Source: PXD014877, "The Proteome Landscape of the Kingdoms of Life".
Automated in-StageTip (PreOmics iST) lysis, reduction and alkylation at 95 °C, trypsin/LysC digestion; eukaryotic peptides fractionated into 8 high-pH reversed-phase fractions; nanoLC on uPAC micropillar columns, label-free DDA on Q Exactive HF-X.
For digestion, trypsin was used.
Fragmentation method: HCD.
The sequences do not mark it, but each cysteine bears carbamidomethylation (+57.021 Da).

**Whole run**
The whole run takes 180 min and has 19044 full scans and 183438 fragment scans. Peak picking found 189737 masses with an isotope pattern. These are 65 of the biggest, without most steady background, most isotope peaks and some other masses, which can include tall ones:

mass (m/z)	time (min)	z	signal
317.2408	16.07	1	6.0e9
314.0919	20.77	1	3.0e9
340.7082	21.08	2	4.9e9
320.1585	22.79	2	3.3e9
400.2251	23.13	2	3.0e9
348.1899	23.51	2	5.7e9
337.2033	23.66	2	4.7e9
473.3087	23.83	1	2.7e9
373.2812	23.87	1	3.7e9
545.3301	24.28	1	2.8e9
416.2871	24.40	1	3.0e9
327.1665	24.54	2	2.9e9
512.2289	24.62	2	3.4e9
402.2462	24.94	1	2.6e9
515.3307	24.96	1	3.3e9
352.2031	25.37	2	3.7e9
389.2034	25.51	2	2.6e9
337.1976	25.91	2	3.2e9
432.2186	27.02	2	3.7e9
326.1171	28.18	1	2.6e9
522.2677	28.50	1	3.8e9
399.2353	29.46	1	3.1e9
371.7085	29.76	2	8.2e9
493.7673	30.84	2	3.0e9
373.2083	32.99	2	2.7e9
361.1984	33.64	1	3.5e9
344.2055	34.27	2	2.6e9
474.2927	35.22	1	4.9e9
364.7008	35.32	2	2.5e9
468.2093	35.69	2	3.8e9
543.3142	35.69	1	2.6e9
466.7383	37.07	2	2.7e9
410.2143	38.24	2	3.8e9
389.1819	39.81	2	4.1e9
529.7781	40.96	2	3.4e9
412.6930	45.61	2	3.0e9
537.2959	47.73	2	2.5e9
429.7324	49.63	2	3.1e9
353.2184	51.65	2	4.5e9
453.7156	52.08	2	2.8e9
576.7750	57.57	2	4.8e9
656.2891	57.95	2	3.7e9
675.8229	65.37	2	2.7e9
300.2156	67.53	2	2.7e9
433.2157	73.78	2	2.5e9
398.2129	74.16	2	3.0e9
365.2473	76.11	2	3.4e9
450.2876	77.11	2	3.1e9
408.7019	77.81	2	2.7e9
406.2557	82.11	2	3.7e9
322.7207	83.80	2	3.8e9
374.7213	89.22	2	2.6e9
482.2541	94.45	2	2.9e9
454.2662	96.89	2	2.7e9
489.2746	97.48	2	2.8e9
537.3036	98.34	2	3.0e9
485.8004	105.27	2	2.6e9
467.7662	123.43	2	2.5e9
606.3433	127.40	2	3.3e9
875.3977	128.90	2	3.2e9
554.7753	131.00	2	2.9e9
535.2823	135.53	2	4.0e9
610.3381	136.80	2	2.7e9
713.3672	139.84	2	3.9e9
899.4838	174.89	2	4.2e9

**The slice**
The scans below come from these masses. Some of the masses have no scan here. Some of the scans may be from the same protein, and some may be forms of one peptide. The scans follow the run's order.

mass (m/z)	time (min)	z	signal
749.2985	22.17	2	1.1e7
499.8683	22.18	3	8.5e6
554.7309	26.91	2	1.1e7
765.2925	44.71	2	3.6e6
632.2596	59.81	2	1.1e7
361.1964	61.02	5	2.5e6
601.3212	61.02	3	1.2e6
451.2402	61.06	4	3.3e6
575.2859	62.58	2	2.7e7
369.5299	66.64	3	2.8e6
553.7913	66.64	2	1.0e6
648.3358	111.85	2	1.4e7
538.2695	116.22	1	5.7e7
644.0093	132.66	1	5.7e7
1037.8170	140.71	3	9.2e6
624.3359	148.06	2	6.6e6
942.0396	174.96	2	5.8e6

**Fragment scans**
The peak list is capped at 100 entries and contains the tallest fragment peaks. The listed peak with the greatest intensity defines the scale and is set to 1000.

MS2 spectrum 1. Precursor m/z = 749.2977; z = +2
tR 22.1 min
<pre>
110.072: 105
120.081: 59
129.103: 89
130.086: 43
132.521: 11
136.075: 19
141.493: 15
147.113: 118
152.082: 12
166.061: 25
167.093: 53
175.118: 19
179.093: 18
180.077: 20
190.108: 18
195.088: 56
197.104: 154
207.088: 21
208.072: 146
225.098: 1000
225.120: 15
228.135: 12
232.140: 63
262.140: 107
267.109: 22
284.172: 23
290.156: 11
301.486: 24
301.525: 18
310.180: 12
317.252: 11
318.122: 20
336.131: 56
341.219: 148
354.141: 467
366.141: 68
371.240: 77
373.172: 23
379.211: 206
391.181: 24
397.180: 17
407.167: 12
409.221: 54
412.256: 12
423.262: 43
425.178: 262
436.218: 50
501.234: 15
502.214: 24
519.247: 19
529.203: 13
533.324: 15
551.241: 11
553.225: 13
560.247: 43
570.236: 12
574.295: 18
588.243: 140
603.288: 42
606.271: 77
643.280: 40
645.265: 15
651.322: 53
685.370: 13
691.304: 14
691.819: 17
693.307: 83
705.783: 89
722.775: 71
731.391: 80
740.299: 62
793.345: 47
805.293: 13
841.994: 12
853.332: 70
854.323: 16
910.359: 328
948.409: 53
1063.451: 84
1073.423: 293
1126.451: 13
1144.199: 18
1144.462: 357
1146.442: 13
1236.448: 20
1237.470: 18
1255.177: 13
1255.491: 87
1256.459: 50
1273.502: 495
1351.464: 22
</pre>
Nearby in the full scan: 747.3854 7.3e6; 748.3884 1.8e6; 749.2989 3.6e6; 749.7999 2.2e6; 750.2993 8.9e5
Assignments:
225.098  b2
1273.502  y11
354.141  b3
1144.462  y10
910.359  y8
1073.423  y9
425.178  b4
197.104  a2
588.243  b5
147.113  y1
262.140  y2
110.072  H immonium
129.103  y1-H2O
705.783  y12++
1255.491  y11-H2O
693.307  y6
606.271  y5
853.332  y7
740.299  prec-H2O++
336.131  b3-H2O
130.086  y1-NH3
560.247  a5
391.181  y3
502.214  y4-NH3
373.172  y3-H2O
267.109  int(HE)
207.088  b2-H2O
1236.448  b11
136.075  Y immonium
519.247  y4
397.180  a4
501.234  y4-H2O
645.265  b6
805.293  b7
1126.451  y10-H2O
407.167  b4-H2O
570.236  b5-H2O
ID: SHEAYGCSSQEDK
Conf.: 99%

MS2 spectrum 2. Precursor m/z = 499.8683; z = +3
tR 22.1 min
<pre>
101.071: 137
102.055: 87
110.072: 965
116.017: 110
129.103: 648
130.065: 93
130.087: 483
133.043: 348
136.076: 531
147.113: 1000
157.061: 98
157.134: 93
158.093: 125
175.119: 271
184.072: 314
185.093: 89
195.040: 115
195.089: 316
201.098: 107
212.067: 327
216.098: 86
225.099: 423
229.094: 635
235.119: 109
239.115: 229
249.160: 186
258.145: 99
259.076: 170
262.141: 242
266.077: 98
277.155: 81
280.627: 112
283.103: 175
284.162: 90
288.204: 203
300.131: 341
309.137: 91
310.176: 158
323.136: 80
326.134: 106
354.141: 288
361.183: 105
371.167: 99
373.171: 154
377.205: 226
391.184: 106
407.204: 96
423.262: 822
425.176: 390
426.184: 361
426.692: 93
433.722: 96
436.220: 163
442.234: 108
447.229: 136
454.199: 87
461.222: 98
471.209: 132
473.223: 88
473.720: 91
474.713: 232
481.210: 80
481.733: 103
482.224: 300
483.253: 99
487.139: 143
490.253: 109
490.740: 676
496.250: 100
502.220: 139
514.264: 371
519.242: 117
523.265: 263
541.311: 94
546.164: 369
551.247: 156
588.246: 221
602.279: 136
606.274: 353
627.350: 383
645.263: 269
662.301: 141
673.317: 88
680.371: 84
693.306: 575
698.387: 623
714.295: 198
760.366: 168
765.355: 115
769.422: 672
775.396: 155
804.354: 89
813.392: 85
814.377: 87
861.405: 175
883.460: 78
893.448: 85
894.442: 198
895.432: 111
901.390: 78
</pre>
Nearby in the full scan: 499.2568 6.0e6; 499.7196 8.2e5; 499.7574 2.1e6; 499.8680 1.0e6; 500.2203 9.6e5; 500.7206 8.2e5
Same neutral mass as scan 1, in a different charge state and at about the same time. Recurring here: that scan's b5, b6, y1, y2, y3, y4, y5 and y6.
Assignments:
147.113  y1
110.072  H immonium
129.103  y1-H2O
693.306  y6
136.076  Y immonium
130.087  y1-NH3
225.099  b2
425.176  b4
606.274  y5
133.043  C(cam) immonium
354.141  b3
645.263  b6
262.141  y2
588.246  b5
373.171  y3-H2O
502.220  y4-NH3
101.071  Q immonium
519.242  y4
391.184  y3
102.055  E immonium
323.136  b6++
ID: SHEAYGCSSQEDK
Conf.: 99%

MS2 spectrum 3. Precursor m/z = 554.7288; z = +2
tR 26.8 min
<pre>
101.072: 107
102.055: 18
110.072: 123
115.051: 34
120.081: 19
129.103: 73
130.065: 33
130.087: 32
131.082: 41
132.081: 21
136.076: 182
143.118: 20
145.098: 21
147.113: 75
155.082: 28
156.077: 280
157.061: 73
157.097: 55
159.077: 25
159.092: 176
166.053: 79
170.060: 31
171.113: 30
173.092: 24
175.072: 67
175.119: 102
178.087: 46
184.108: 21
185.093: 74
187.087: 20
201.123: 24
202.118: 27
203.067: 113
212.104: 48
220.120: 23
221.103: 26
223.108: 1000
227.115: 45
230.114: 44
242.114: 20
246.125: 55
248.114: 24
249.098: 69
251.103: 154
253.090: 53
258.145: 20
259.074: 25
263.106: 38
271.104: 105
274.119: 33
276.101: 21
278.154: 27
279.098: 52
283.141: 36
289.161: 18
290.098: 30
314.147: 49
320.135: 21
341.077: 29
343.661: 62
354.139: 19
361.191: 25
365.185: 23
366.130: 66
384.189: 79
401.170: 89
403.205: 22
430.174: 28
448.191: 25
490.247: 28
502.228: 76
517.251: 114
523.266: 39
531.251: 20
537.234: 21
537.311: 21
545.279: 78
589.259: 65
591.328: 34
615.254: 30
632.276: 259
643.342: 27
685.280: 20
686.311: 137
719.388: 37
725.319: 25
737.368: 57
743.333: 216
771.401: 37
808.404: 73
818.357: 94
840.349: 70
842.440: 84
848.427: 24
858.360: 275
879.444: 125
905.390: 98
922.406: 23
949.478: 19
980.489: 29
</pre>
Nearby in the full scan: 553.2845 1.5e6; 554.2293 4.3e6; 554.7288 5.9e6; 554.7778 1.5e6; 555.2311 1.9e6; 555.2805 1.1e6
Assignments:
223.108  a2
156.077  y1
858.360  y9
743.333  y8
136.076  Y immonium
251.103  b2
686.311  y7
110.072  H immonium
502.228  y5
185.093  int(PS)
157.061  int(SS-H2O)
840.349  y9-H2O
175.072  int(SS)
366.130  b3
589.259  y6
343.661  y7++
157.097  int(PS-CO)
279.098  int(YD)
314.147  y3
227.115  y2
131.082  int(SA-CO)
155.082  int(GP)
159.077  int(SA)
725.319  y8-H2O
242.114  int(GPS)
ID: SYDGPSTSSAH
Conf.: 99%

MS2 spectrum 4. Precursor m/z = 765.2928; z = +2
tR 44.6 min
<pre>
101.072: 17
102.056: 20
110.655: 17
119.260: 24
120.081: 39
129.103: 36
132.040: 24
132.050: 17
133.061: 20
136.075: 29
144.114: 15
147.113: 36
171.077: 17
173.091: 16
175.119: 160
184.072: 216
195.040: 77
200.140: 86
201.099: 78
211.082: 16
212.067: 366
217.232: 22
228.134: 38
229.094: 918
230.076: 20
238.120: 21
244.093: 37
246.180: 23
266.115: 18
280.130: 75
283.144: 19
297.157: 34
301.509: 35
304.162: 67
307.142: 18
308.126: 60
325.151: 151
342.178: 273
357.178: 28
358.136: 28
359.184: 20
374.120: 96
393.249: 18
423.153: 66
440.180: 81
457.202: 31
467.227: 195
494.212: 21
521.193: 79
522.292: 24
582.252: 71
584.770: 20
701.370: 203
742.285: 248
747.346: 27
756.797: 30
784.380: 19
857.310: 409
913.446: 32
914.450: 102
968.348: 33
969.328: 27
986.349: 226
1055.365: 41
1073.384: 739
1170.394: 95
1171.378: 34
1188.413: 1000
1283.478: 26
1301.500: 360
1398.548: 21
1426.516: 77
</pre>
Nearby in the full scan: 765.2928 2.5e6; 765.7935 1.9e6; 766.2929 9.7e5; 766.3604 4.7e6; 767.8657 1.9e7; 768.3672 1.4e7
Assignments:
1188.413  y9
229.094  b2
1073.384  y8
857.310  y6
212.067  b2-NH3
1301.500  y10
342.178  b3
742.285  y5
986.349  y7
467.227  y3
175.119  y1
325.151  b3-NH3
1170.394  y9-H2O
200.140  int(NL-CO)
440.180  b4-NH3
201.099  a2
582.252  y4
304.162  y2
1055.365  y8-H2O
228.134  int(NL)
1171.378  y9-NH3
968.348  y7-H2O
457.202  b4
136.075  Y immonium
969.328  y7-NH3
1283.478  y10-H2O
102.056  E immonium
211.082  b2-H2O
ID: NNLDSEDCDYER
Conf.: 99%

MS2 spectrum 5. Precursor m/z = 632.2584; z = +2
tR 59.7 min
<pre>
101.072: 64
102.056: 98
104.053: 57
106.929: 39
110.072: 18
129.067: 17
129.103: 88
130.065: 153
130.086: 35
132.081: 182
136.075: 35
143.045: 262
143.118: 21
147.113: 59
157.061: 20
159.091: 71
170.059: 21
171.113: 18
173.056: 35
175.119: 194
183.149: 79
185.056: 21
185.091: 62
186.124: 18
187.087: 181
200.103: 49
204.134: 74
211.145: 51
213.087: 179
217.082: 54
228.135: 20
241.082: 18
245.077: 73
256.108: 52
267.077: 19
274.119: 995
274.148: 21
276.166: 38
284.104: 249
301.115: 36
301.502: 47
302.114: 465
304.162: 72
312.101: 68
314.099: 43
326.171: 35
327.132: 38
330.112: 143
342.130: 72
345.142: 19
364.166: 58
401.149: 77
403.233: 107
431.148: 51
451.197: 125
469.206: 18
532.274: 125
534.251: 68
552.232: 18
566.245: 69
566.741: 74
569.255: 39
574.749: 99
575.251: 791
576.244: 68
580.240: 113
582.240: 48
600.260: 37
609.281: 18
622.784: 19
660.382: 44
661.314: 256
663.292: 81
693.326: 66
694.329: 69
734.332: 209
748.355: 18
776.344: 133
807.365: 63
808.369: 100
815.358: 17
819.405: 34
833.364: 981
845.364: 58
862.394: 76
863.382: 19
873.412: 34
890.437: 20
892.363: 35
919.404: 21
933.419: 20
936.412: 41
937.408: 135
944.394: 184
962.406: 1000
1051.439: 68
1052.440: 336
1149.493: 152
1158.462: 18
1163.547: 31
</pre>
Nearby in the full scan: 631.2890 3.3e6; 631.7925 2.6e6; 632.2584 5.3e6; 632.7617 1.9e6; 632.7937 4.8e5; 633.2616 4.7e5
Assignments:
962.406  y8
274.119  a2
833.364  y7
302.114  b2
661.314  y5
284.104  b2-H2O
175.119  y1
944.394  y8-H2O
776.344  y6
532.274  y4
403.233  y3
574.749  y9++
102.056  E immonium
245.077  int(DE)
304.162  y2
159.091  W immonium
217.082  int(DE-CO)
173.056  int(GD)
815.358  y7-H2O
ID: DWEGDEEVER
Conf.: 99%
Looks chimeric with: LPDENLESCGK, 2+, precursor 631.29. Ions: y1 147.113, y2 204.134, b2 211.145, b3 326.171, y3 364.166, y4 451.197, b5 569.255, y5 580.240, y6 693.326, y7 807.365, y8 936.412, y9 1051.439

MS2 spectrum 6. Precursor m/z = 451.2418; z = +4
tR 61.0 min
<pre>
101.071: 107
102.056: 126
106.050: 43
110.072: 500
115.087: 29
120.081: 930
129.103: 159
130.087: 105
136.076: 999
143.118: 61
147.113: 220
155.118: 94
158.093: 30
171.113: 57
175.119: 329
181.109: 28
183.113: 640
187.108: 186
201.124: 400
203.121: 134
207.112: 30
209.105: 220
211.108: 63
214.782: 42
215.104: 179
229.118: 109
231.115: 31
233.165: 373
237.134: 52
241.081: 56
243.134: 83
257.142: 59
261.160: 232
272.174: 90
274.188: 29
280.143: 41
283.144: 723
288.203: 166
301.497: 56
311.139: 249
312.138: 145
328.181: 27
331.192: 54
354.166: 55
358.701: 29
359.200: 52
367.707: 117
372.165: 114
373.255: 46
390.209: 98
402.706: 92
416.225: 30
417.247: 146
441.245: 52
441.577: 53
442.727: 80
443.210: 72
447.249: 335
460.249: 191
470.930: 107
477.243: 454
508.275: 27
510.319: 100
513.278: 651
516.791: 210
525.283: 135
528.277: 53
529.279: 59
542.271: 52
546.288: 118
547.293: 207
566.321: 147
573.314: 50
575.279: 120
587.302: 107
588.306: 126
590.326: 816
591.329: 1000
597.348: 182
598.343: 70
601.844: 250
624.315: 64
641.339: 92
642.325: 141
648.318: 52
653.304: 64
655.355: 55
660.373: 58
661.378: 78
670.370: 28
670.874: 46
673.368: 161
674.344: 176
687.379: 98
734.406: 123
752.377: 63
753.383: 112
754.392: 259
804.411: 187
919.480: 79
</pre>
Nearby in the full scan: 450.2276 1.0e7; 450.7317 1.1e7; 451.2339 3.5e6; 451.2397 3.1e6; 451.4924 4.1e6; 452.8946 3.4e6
Assignments:
136.076  Y immonium
110.072  H immonium
477.243  b13+++
201.124  a2
447.249  y12+++
175.119  y1
601.844  y11++
516.791  y9++
460.249  y8++
597.348  y5
566.321  y10++
525.283  y14+++
102.056  a1
734.406  y6
367.707  y6++
372.165  int(YAH)
229.118  b2
101.071  Q immonium
470.930  y13+++
510.319  y4
919.480  y8
653.304  b6-H2O
211.108  b2-H2O
752.377  b7-H2O
359.200  y6-NH3++
373.255  y3
280.143  int(AHA)
158.093  y1-NH3
358.701  y6-H2O++
274.188  y2
670.370  y12++
508.275  y9-NH3++
ID: EVYAHAVLGQHSHVVR
Conf.: 99%

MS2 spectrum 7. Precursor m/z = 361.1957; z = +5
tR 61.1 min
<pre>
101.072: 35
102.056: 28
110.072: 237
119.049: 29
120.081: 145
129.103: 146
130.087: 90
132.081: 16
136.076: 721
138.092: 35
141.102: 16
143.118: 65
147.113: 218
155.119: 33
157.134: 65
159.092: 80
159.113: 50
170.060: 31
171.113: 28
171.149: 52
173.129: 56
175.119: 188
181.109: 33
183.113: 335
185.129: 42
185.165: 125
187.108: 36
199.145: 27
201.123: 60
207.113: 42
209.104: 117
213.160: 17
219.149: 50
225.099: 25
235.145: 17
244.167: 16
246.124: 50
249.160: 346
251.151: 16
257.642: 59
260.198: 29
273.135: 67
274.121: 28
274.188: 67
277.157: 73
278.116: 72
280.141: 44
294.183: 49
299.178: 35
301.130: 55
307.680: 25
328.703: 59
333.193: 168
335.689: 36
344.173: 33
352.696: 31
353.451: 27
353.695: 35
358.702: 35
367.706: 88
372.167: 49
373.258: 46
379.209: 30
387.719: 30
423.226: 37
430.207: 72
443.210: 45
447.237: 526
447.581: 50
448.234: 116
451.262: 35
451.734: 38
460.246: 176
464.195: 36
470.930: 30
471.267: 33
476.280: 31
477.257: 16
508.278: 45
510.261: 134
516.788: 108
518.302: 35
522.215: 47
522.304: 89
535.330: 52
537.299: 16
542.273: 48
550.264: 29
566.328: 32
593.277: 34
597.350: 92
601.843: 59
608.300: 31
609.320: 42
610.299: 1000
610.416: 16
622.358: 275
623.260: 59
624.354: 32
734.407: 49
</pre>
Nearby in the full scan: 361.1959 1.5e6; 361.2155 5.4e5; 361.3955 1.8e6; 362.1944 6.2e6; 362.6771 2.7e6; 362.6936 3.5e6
Same neutral mass as scan 6, in a different charge state and at about the same time. Shared peaks include that scan's y5, y6, y6++, y8++, y9++, y10++, y11++ and y13+++.
Assignments:
136.076  Y immonium
110.072  H immonium
175.119  y1
460.246  y8++
510.261  b14+++
516.788  y9++
597.350  y5
367.706  y6++
274.188  y2
201.123  a2
601.843  y11++
734.407  y6
372.167  int(YAH)
373.258  y3
508.278  y9-NH3++
280.141  int(AHA)
451.734  y8-NH3++
423.226  y7-NH3++
358.702  y6-H2O++
101.072  Q immonium
299.178  y5++
471.267  y13+++ isotope
566.328  y10++
470.930  y13+++
379.209  int(AHAV)
102.056  a1
ID: EVYAHAVLGQHSHVVR
Conf.: 99%

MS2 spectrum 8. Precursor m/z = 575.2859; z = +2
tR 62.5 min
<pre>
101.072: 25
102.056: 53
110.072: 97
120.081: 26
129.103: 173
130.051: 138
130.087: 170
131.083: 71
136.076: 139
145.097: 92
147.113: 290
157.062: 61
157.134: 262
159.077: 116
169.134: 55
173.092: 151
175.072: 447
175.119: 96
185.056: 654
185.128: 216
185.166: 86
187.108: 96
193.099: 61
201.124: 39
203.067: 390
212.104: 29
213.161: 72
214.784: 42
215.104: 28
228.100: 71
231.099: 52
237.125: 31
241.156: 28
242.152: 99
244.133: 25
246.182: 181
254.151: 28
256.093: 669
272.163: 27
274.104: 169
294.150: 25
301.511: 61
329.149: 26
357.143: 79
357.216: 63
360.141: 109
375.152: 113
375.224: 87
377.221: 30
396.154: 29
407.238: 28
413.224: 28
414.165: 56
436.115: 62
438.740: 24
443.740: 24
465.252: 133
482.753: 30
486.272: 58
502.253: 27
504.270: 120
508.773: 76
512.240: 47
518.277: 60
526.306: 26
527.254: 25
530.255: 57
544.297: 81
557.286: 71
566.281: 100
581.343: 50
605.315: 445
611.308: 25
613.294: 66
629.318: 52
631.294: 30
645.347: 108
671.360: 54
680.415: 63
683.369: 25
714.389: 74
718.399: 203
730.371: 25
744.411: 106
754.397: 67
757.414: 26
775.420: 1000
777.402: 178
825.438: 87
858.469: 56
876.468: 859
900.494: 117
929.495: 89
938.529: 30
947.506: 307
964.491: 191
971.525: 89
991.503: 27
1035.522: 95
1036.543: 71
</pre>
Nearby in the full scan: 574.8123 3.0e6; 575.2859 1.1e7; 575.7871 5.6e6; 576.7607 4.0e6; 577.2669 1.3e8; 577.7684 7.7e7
Assignments:
775.420  y7
876.468  y8
256.093  b3-H2O
185.056  b2-H2O
175.072  a2
605.315  y5
203.067  b2
947.506  y9
147.113  y1
718.399  y6
246.182  y2
129.103  y1-H2O
130.087  y1-NH3
274.104  b3
173.092  int(AT)
465.252  y9-H2O++
504.270  y4
159.077  int(SA)
375.152  b4
360.141  int(TEE)
566.281  prec-H2O++
145.097  int(AT-CO)
929.495  y9-H2O
375.224  y3
357.143  b4-H2O
131.083  int(SA-CO)
357.216  y3-H2O
414.165  b5-H2O
102.056  E immonium
231.099  int(TE)
254.151  int(TGL-H2O)
272.163  int(TGL)
757.414  y7-H2O
438.740  y8++
ID: DSATGLTEEVK
Conf.: 99%

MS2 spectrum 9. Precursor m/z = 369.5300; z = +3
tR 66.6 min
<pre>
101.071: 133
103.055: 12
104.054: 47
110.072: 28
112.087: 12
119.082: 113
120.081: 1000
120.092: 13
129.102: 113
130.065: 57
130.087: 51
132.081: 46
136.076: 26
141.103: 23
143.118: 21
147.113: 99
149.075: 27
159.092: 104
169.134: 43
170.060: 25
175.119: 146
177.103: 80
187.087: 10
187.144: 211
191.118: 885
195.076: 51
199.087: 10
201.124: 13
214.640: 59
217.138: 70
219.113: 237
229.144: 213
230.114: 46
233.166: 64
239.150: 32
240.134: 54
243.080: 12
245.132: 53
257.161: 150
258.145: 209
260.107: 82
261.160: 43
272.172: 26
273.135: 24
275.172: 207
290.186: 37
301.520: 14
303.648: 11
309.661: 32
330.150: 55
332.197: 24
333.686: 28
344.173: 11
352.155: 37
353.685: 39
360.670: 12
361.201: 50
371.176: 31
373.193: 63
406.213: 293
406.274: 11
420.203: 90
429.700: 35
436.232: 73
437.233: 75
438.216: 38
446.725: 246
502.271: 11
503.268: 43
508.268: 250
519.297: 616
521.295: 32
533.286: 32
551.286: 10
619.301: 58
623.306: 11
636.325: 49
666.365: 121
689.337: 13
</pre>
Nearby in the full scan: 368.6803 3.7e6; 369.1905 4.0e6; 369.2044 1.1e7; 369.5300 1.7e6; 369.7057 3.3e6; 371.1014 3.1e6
Assignments:
446.725  y6++
187.144  a2
175.119  y1
159.092  W immonium
214.640  y3++
503.268  y7++
353.685  y5++
438.216  y6-NH3++
272.172  y2
136.076  Y immonium
689.337  y5-NH3
112.087  R-NH3 immonium
ID: TLWYDRPR
Conf.: 90%

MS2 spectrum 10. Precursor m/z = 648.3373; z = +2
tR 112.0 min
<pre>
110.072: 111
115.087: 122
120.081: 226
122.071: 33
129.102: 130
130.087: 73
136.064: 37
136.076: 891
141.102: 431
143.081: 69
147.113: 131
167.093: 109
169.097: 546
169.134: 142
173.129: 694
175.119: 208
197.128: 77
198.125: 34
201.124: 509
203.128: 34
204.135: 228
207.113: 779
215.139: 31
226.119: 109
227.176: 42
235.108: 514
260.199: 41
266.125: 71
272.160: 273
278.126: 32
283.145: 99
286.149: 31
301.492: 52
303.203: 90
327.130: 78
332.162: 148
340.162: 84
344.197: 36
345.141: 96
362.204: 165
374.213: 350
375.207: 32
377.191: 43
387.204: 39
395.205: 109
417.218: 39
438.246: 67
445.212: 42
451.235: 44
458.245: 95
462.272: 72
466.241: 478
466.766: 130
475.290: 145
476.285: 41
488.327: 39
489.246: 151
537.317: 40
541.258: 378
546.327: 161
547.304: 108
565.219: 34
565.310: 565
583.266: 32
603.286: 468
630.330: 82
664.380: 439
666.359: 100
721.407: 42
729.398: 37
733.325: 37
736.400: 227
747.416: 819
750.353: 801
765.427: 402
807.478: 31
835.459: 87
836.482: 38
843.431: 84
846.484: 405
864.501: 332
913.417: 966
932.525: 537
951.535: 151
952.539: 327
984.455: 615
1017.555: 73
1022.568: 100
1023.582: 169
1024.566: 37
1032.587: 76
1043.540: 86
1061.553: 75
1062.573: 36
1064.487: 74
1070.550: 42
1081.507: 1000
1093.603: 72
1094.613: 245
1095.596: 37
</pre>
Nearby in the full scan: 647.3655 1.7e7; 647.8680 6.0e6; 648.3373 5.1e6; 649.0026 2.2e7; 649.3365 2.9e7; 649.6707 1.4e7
Assignments: nothing assigned
ID: no reliable match

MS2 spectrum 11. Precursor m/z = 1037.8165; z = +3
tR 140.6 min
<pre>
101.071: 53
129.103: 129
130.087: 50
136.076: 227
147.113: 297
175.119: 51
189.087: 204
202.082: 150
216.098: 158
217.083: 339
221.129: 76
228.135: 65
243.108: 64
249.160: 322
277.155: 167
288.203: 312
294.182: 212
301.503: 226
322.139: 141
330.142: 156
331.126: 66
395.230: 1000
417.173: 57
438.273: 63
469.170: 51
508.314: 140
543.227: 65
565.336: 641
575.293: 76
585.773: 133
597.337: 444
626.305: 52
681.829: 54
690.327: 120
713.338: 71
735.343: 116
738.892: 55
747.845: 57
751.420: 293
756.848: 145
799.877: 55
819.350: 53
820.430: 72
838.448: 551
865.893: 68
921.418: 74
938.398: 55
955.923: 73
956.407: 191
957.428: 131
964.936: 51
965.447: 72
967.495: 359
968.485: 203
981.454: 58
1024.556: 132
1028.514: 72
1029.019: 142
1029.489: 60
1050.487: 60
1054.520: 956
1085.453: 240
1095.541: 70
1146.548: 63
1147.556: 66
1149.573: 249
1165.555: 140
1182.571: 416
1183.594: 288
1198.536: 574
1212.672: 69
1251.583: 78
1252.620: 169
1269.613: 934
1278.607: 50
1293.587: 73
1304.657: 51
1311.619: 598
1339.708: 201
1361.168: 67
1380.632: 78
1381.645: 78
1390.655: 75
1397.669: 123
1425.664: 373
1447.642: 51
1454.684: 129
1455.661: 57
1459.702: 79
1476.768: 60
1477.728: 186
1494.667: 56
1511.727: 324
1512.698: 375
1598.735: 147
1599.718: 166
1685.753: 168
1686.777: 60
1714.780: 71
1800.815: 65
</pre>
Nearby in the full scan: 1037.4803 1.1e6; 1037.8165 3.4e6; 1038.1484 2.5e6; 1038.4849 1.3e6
Assignments:
395.230  y3
1054.520  y9
1269.613  y11
565.336  y5
1311.619  b12
1198.536  b11
838.448  y7
1182.571  y10
1512.698  b14
1425.664  b13
967.495  y8
217.083  b2
1511.727  y14
147.113  y1
751.420  y6
1085.453  b10
294.182  y2
189.087  a2
956.407  b9
277.155  y2-NH3
1599.718  b15
216.098  int(NT)
330.142  int(SGGQ)
202.082  int(NS)
1598.735  y15
756.848  b14++
508.314  y4
1165.555  y10-NH3
129.103  y1-H2O
1454.684  y13
1397.669  y12
690.327  y12-H2O++
1381.645  y26-H2O++
1380.632  y12-NH3
1390.655  y26++
921.418  b18++
955.923  b19-H2O++
820.430  y7-H2O
713.338  b13++
331.126  b3
228.135  int(IN)
543.227  b10++
243.108  int(GGQ)
1146.548  y21++
747.845  b14-H2O++
938.398  b9-H2O
799.877  y15++
819.350  b8
101.071  Q immonium
626.305  y11-H2O++
964.936  b19++
130.087  y1-NH3
ID: SENSSNTVHELINSSGGQSQSESWGITFK via the M+1 peak
Conf.: 99%

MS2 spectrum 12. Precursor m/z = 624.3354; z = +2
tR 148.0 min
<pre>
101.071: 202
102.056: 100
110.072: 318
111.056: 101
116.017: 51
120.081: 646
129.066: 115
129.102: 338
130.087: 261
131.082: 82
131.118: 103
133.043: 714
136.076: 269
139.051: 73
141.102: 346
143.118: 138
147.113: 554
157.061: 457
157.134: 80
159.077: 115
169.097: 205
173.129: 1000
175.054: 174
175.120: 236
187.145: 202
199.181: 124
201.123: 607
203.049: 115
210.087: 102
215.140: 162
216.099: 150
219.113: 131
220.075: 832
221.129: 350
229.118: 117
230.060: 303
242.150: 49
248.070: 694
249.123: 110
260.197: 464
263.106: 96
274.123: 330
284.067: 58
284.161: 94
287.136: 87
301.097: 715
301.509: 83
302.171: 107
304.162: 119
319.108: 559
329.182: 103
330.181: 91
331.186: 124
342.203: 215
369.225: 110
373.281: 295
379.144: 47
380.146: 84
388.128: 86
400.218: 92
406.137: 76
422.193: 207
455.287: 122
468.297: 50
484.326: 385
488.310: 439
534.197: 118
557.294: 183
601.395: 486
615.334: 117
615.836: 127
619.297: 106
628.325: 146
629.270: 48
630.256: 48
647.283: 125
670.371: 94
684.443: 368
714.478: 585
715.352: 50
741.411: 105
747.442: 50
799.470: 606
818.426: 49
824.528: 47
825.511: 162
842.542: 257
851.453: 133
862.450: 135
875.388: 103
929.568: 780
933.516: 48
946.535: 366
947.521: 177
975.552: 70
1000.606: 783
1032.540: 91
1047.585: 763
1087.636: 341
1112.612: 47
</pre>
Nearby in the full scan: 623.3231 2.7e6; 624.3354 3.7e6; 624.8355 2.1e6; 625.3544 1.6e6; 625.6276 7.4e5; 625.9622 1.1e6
Assignments:
220.075  a2
1000.606  y9
929.568  y8
301.097  b3-H2O
133.043  a1
248.070  b2
201.123  int(ID-CO)
714.478  y6
319.108  b3
147.113  y1
601.395  y5
260.197  y2
488.310  y4
1087.636  y10
129.102  y1-H2O
230.060  b2-H2O
373.281  y3
130.087  y1-NH3
842.542  y7
342.203  int(IID)
101.071  Q immonium
825.511  y7-NH3
216.099  int(SQ)
615.836  prec-H2O++ isotope
647.283  b6
455.287  int(IIDI)
534.197  b5
615.334  prec-H2O++
229.118  int(ID)
159.077  int(SA)
329.182  int(SQI)
875.388  b8
400.218  int(ASQI)
287.136  int(ASQ)
388.128  b4-H2O
131.082  int(SA-CO)
406.137  b4
242.150  int(QI)
630.256  b6-NH3
629.270  b6-H2O
824.528  y7-H2O
ID: CSASQIIDILK
Conf.: 99%

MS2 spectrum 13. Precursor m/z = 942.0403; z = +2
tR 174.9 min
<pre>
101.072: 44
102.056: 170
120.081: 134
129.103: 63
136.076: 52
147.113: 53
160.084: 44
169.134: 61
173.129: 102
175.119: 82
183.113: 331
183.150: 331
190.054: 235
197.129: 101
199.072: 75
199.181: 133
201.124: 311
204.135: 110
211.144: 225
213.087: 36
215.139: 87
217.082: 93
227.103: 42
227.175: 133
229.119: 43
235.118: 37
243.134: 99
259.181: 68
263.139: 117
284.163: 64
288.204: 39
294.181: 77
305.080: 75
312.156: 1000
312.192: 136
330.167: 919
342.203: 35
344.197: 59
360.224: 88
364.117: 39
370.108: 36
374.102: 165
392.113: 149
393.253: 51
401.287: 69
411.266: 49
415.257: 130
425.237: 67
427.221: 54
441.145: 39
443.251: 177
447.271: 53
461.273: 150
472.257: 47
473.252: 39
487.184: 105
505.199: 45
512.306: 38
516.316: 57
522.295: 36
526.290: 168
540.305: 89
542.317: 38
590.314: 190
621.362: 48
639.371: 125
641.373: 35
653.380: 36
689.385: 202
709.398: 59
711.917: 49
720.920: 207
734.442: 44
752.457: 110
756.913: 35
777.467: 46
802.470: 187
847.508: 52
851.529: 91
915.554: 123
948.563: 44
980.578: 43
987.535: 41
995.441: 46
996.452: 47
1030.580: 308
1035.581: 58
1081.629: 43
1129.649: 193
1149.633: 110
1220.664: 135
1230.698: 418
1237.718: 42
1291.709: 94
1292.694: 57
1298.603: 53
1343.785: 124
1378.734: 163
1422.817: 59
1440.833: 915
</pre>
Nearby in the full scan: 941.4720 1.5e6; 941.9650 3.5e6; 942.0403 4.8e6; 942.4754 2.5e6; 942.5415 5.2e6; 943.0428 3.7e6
Assignments:
312.156  b3-H2O
330.167  b3
1440.833  y14
1230.698  y12
183.150  int(LP-CO)
183.113  b2-H2O
201.124  b2
1030.580  y10
211.144  int(LP)
720.920  y14++
689.385  y7
1129.649  y11
590.314  y6
802.470  y8
443.251  b4
102.056  E immonium
526.290  int(PITVD)
461.273  y5
312.192  int(PIT)
199.181  int(IL-CO)
227.175  int(IL)
415.257  a4
639.371  int(PITVDI)
1343.785  y13
915.554  y9
204.135  y2
173.129  a2
197.129  int(IT-H2O)
243.134  int(EL)
217.082  int(SE)
540.305  b5
360.224  y4
215.139  int(IT)
294.181  int(PIT-H2O)
199.072  int(SE-H2O)
425.237  b4-H2O
129.103  y1-H2O
1422.817  b13
427.221  int(SELP)
147.113  y1
711.917  y14-H2O++
777.467  y15++
229.119  int(DI)
512.306  a5
522.295  b5-H2O
342.203  int(DIL)
ID: LSELPITVDILVETGVGK
Conf.: 99%

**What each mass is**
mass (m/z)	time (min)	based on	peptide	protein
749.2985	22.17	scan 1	SHEAYGCSSQEDK	TCEB3
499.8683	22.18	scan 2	SHEAYGCSSQEDK	TCEB3
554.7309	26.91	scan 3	SYDGPSTSSAH	TCEB3
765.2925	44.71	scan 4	NNLDSEDCDYER	TCEB3
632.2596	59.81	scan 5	DWEGDEEVER	PTGES3L
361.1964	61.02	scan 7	EVYAHAVLGQHSHVVR	WEE1
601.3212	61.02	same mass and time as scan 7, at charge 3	EVYAHAVLGQHSHVVR	WEE1
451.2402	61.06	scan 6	EVYAHAVLGQHSHVVR	WEE1
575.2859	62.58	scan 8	DSATGLTEEVK	EIF2AK2
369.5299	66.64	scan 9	TLWYDRPR	PTGES3L
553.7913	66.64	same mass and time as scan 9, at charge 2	TLWYDRPR	PTGES3L
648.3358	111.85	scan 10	unassigned	-
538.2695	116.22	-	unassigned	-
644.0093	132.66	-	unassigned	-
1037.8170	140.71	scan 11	SENSSNTVHELINSSGGQSQSESWGITFK via the M+1 peak	EIF2AK2
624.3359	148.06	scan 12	CSASQIIDILK	EIF2AK2
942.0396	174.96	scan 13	LSELPITVDILVETGVGK	TCEB3

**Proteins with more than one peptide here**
- Scans 1, 2, 3, 4 and 13: 4 peptides of Elongin-A (TCEB3, Q5ZID8). These scans cover residues 32-49, 84-95, 146-158 and 729-739 of its 779 residues.
- Scans 5 and 9: 2 peptides of Prostaglandin E synthase 3 (cytosolic)-like (PTGES3L, A0A8V0ZPX6). These scans cover residues 8-15 and 109-118 of its 206 residues.
- Scans 8, 11 and 12: 3 peptides of Eukaryotic translation initiation factor 2 alpha kinase 2 (EIF2AK2, A0A8V0XXH3). These scans cover residues 175-214 and 527-537 of its 550 residues.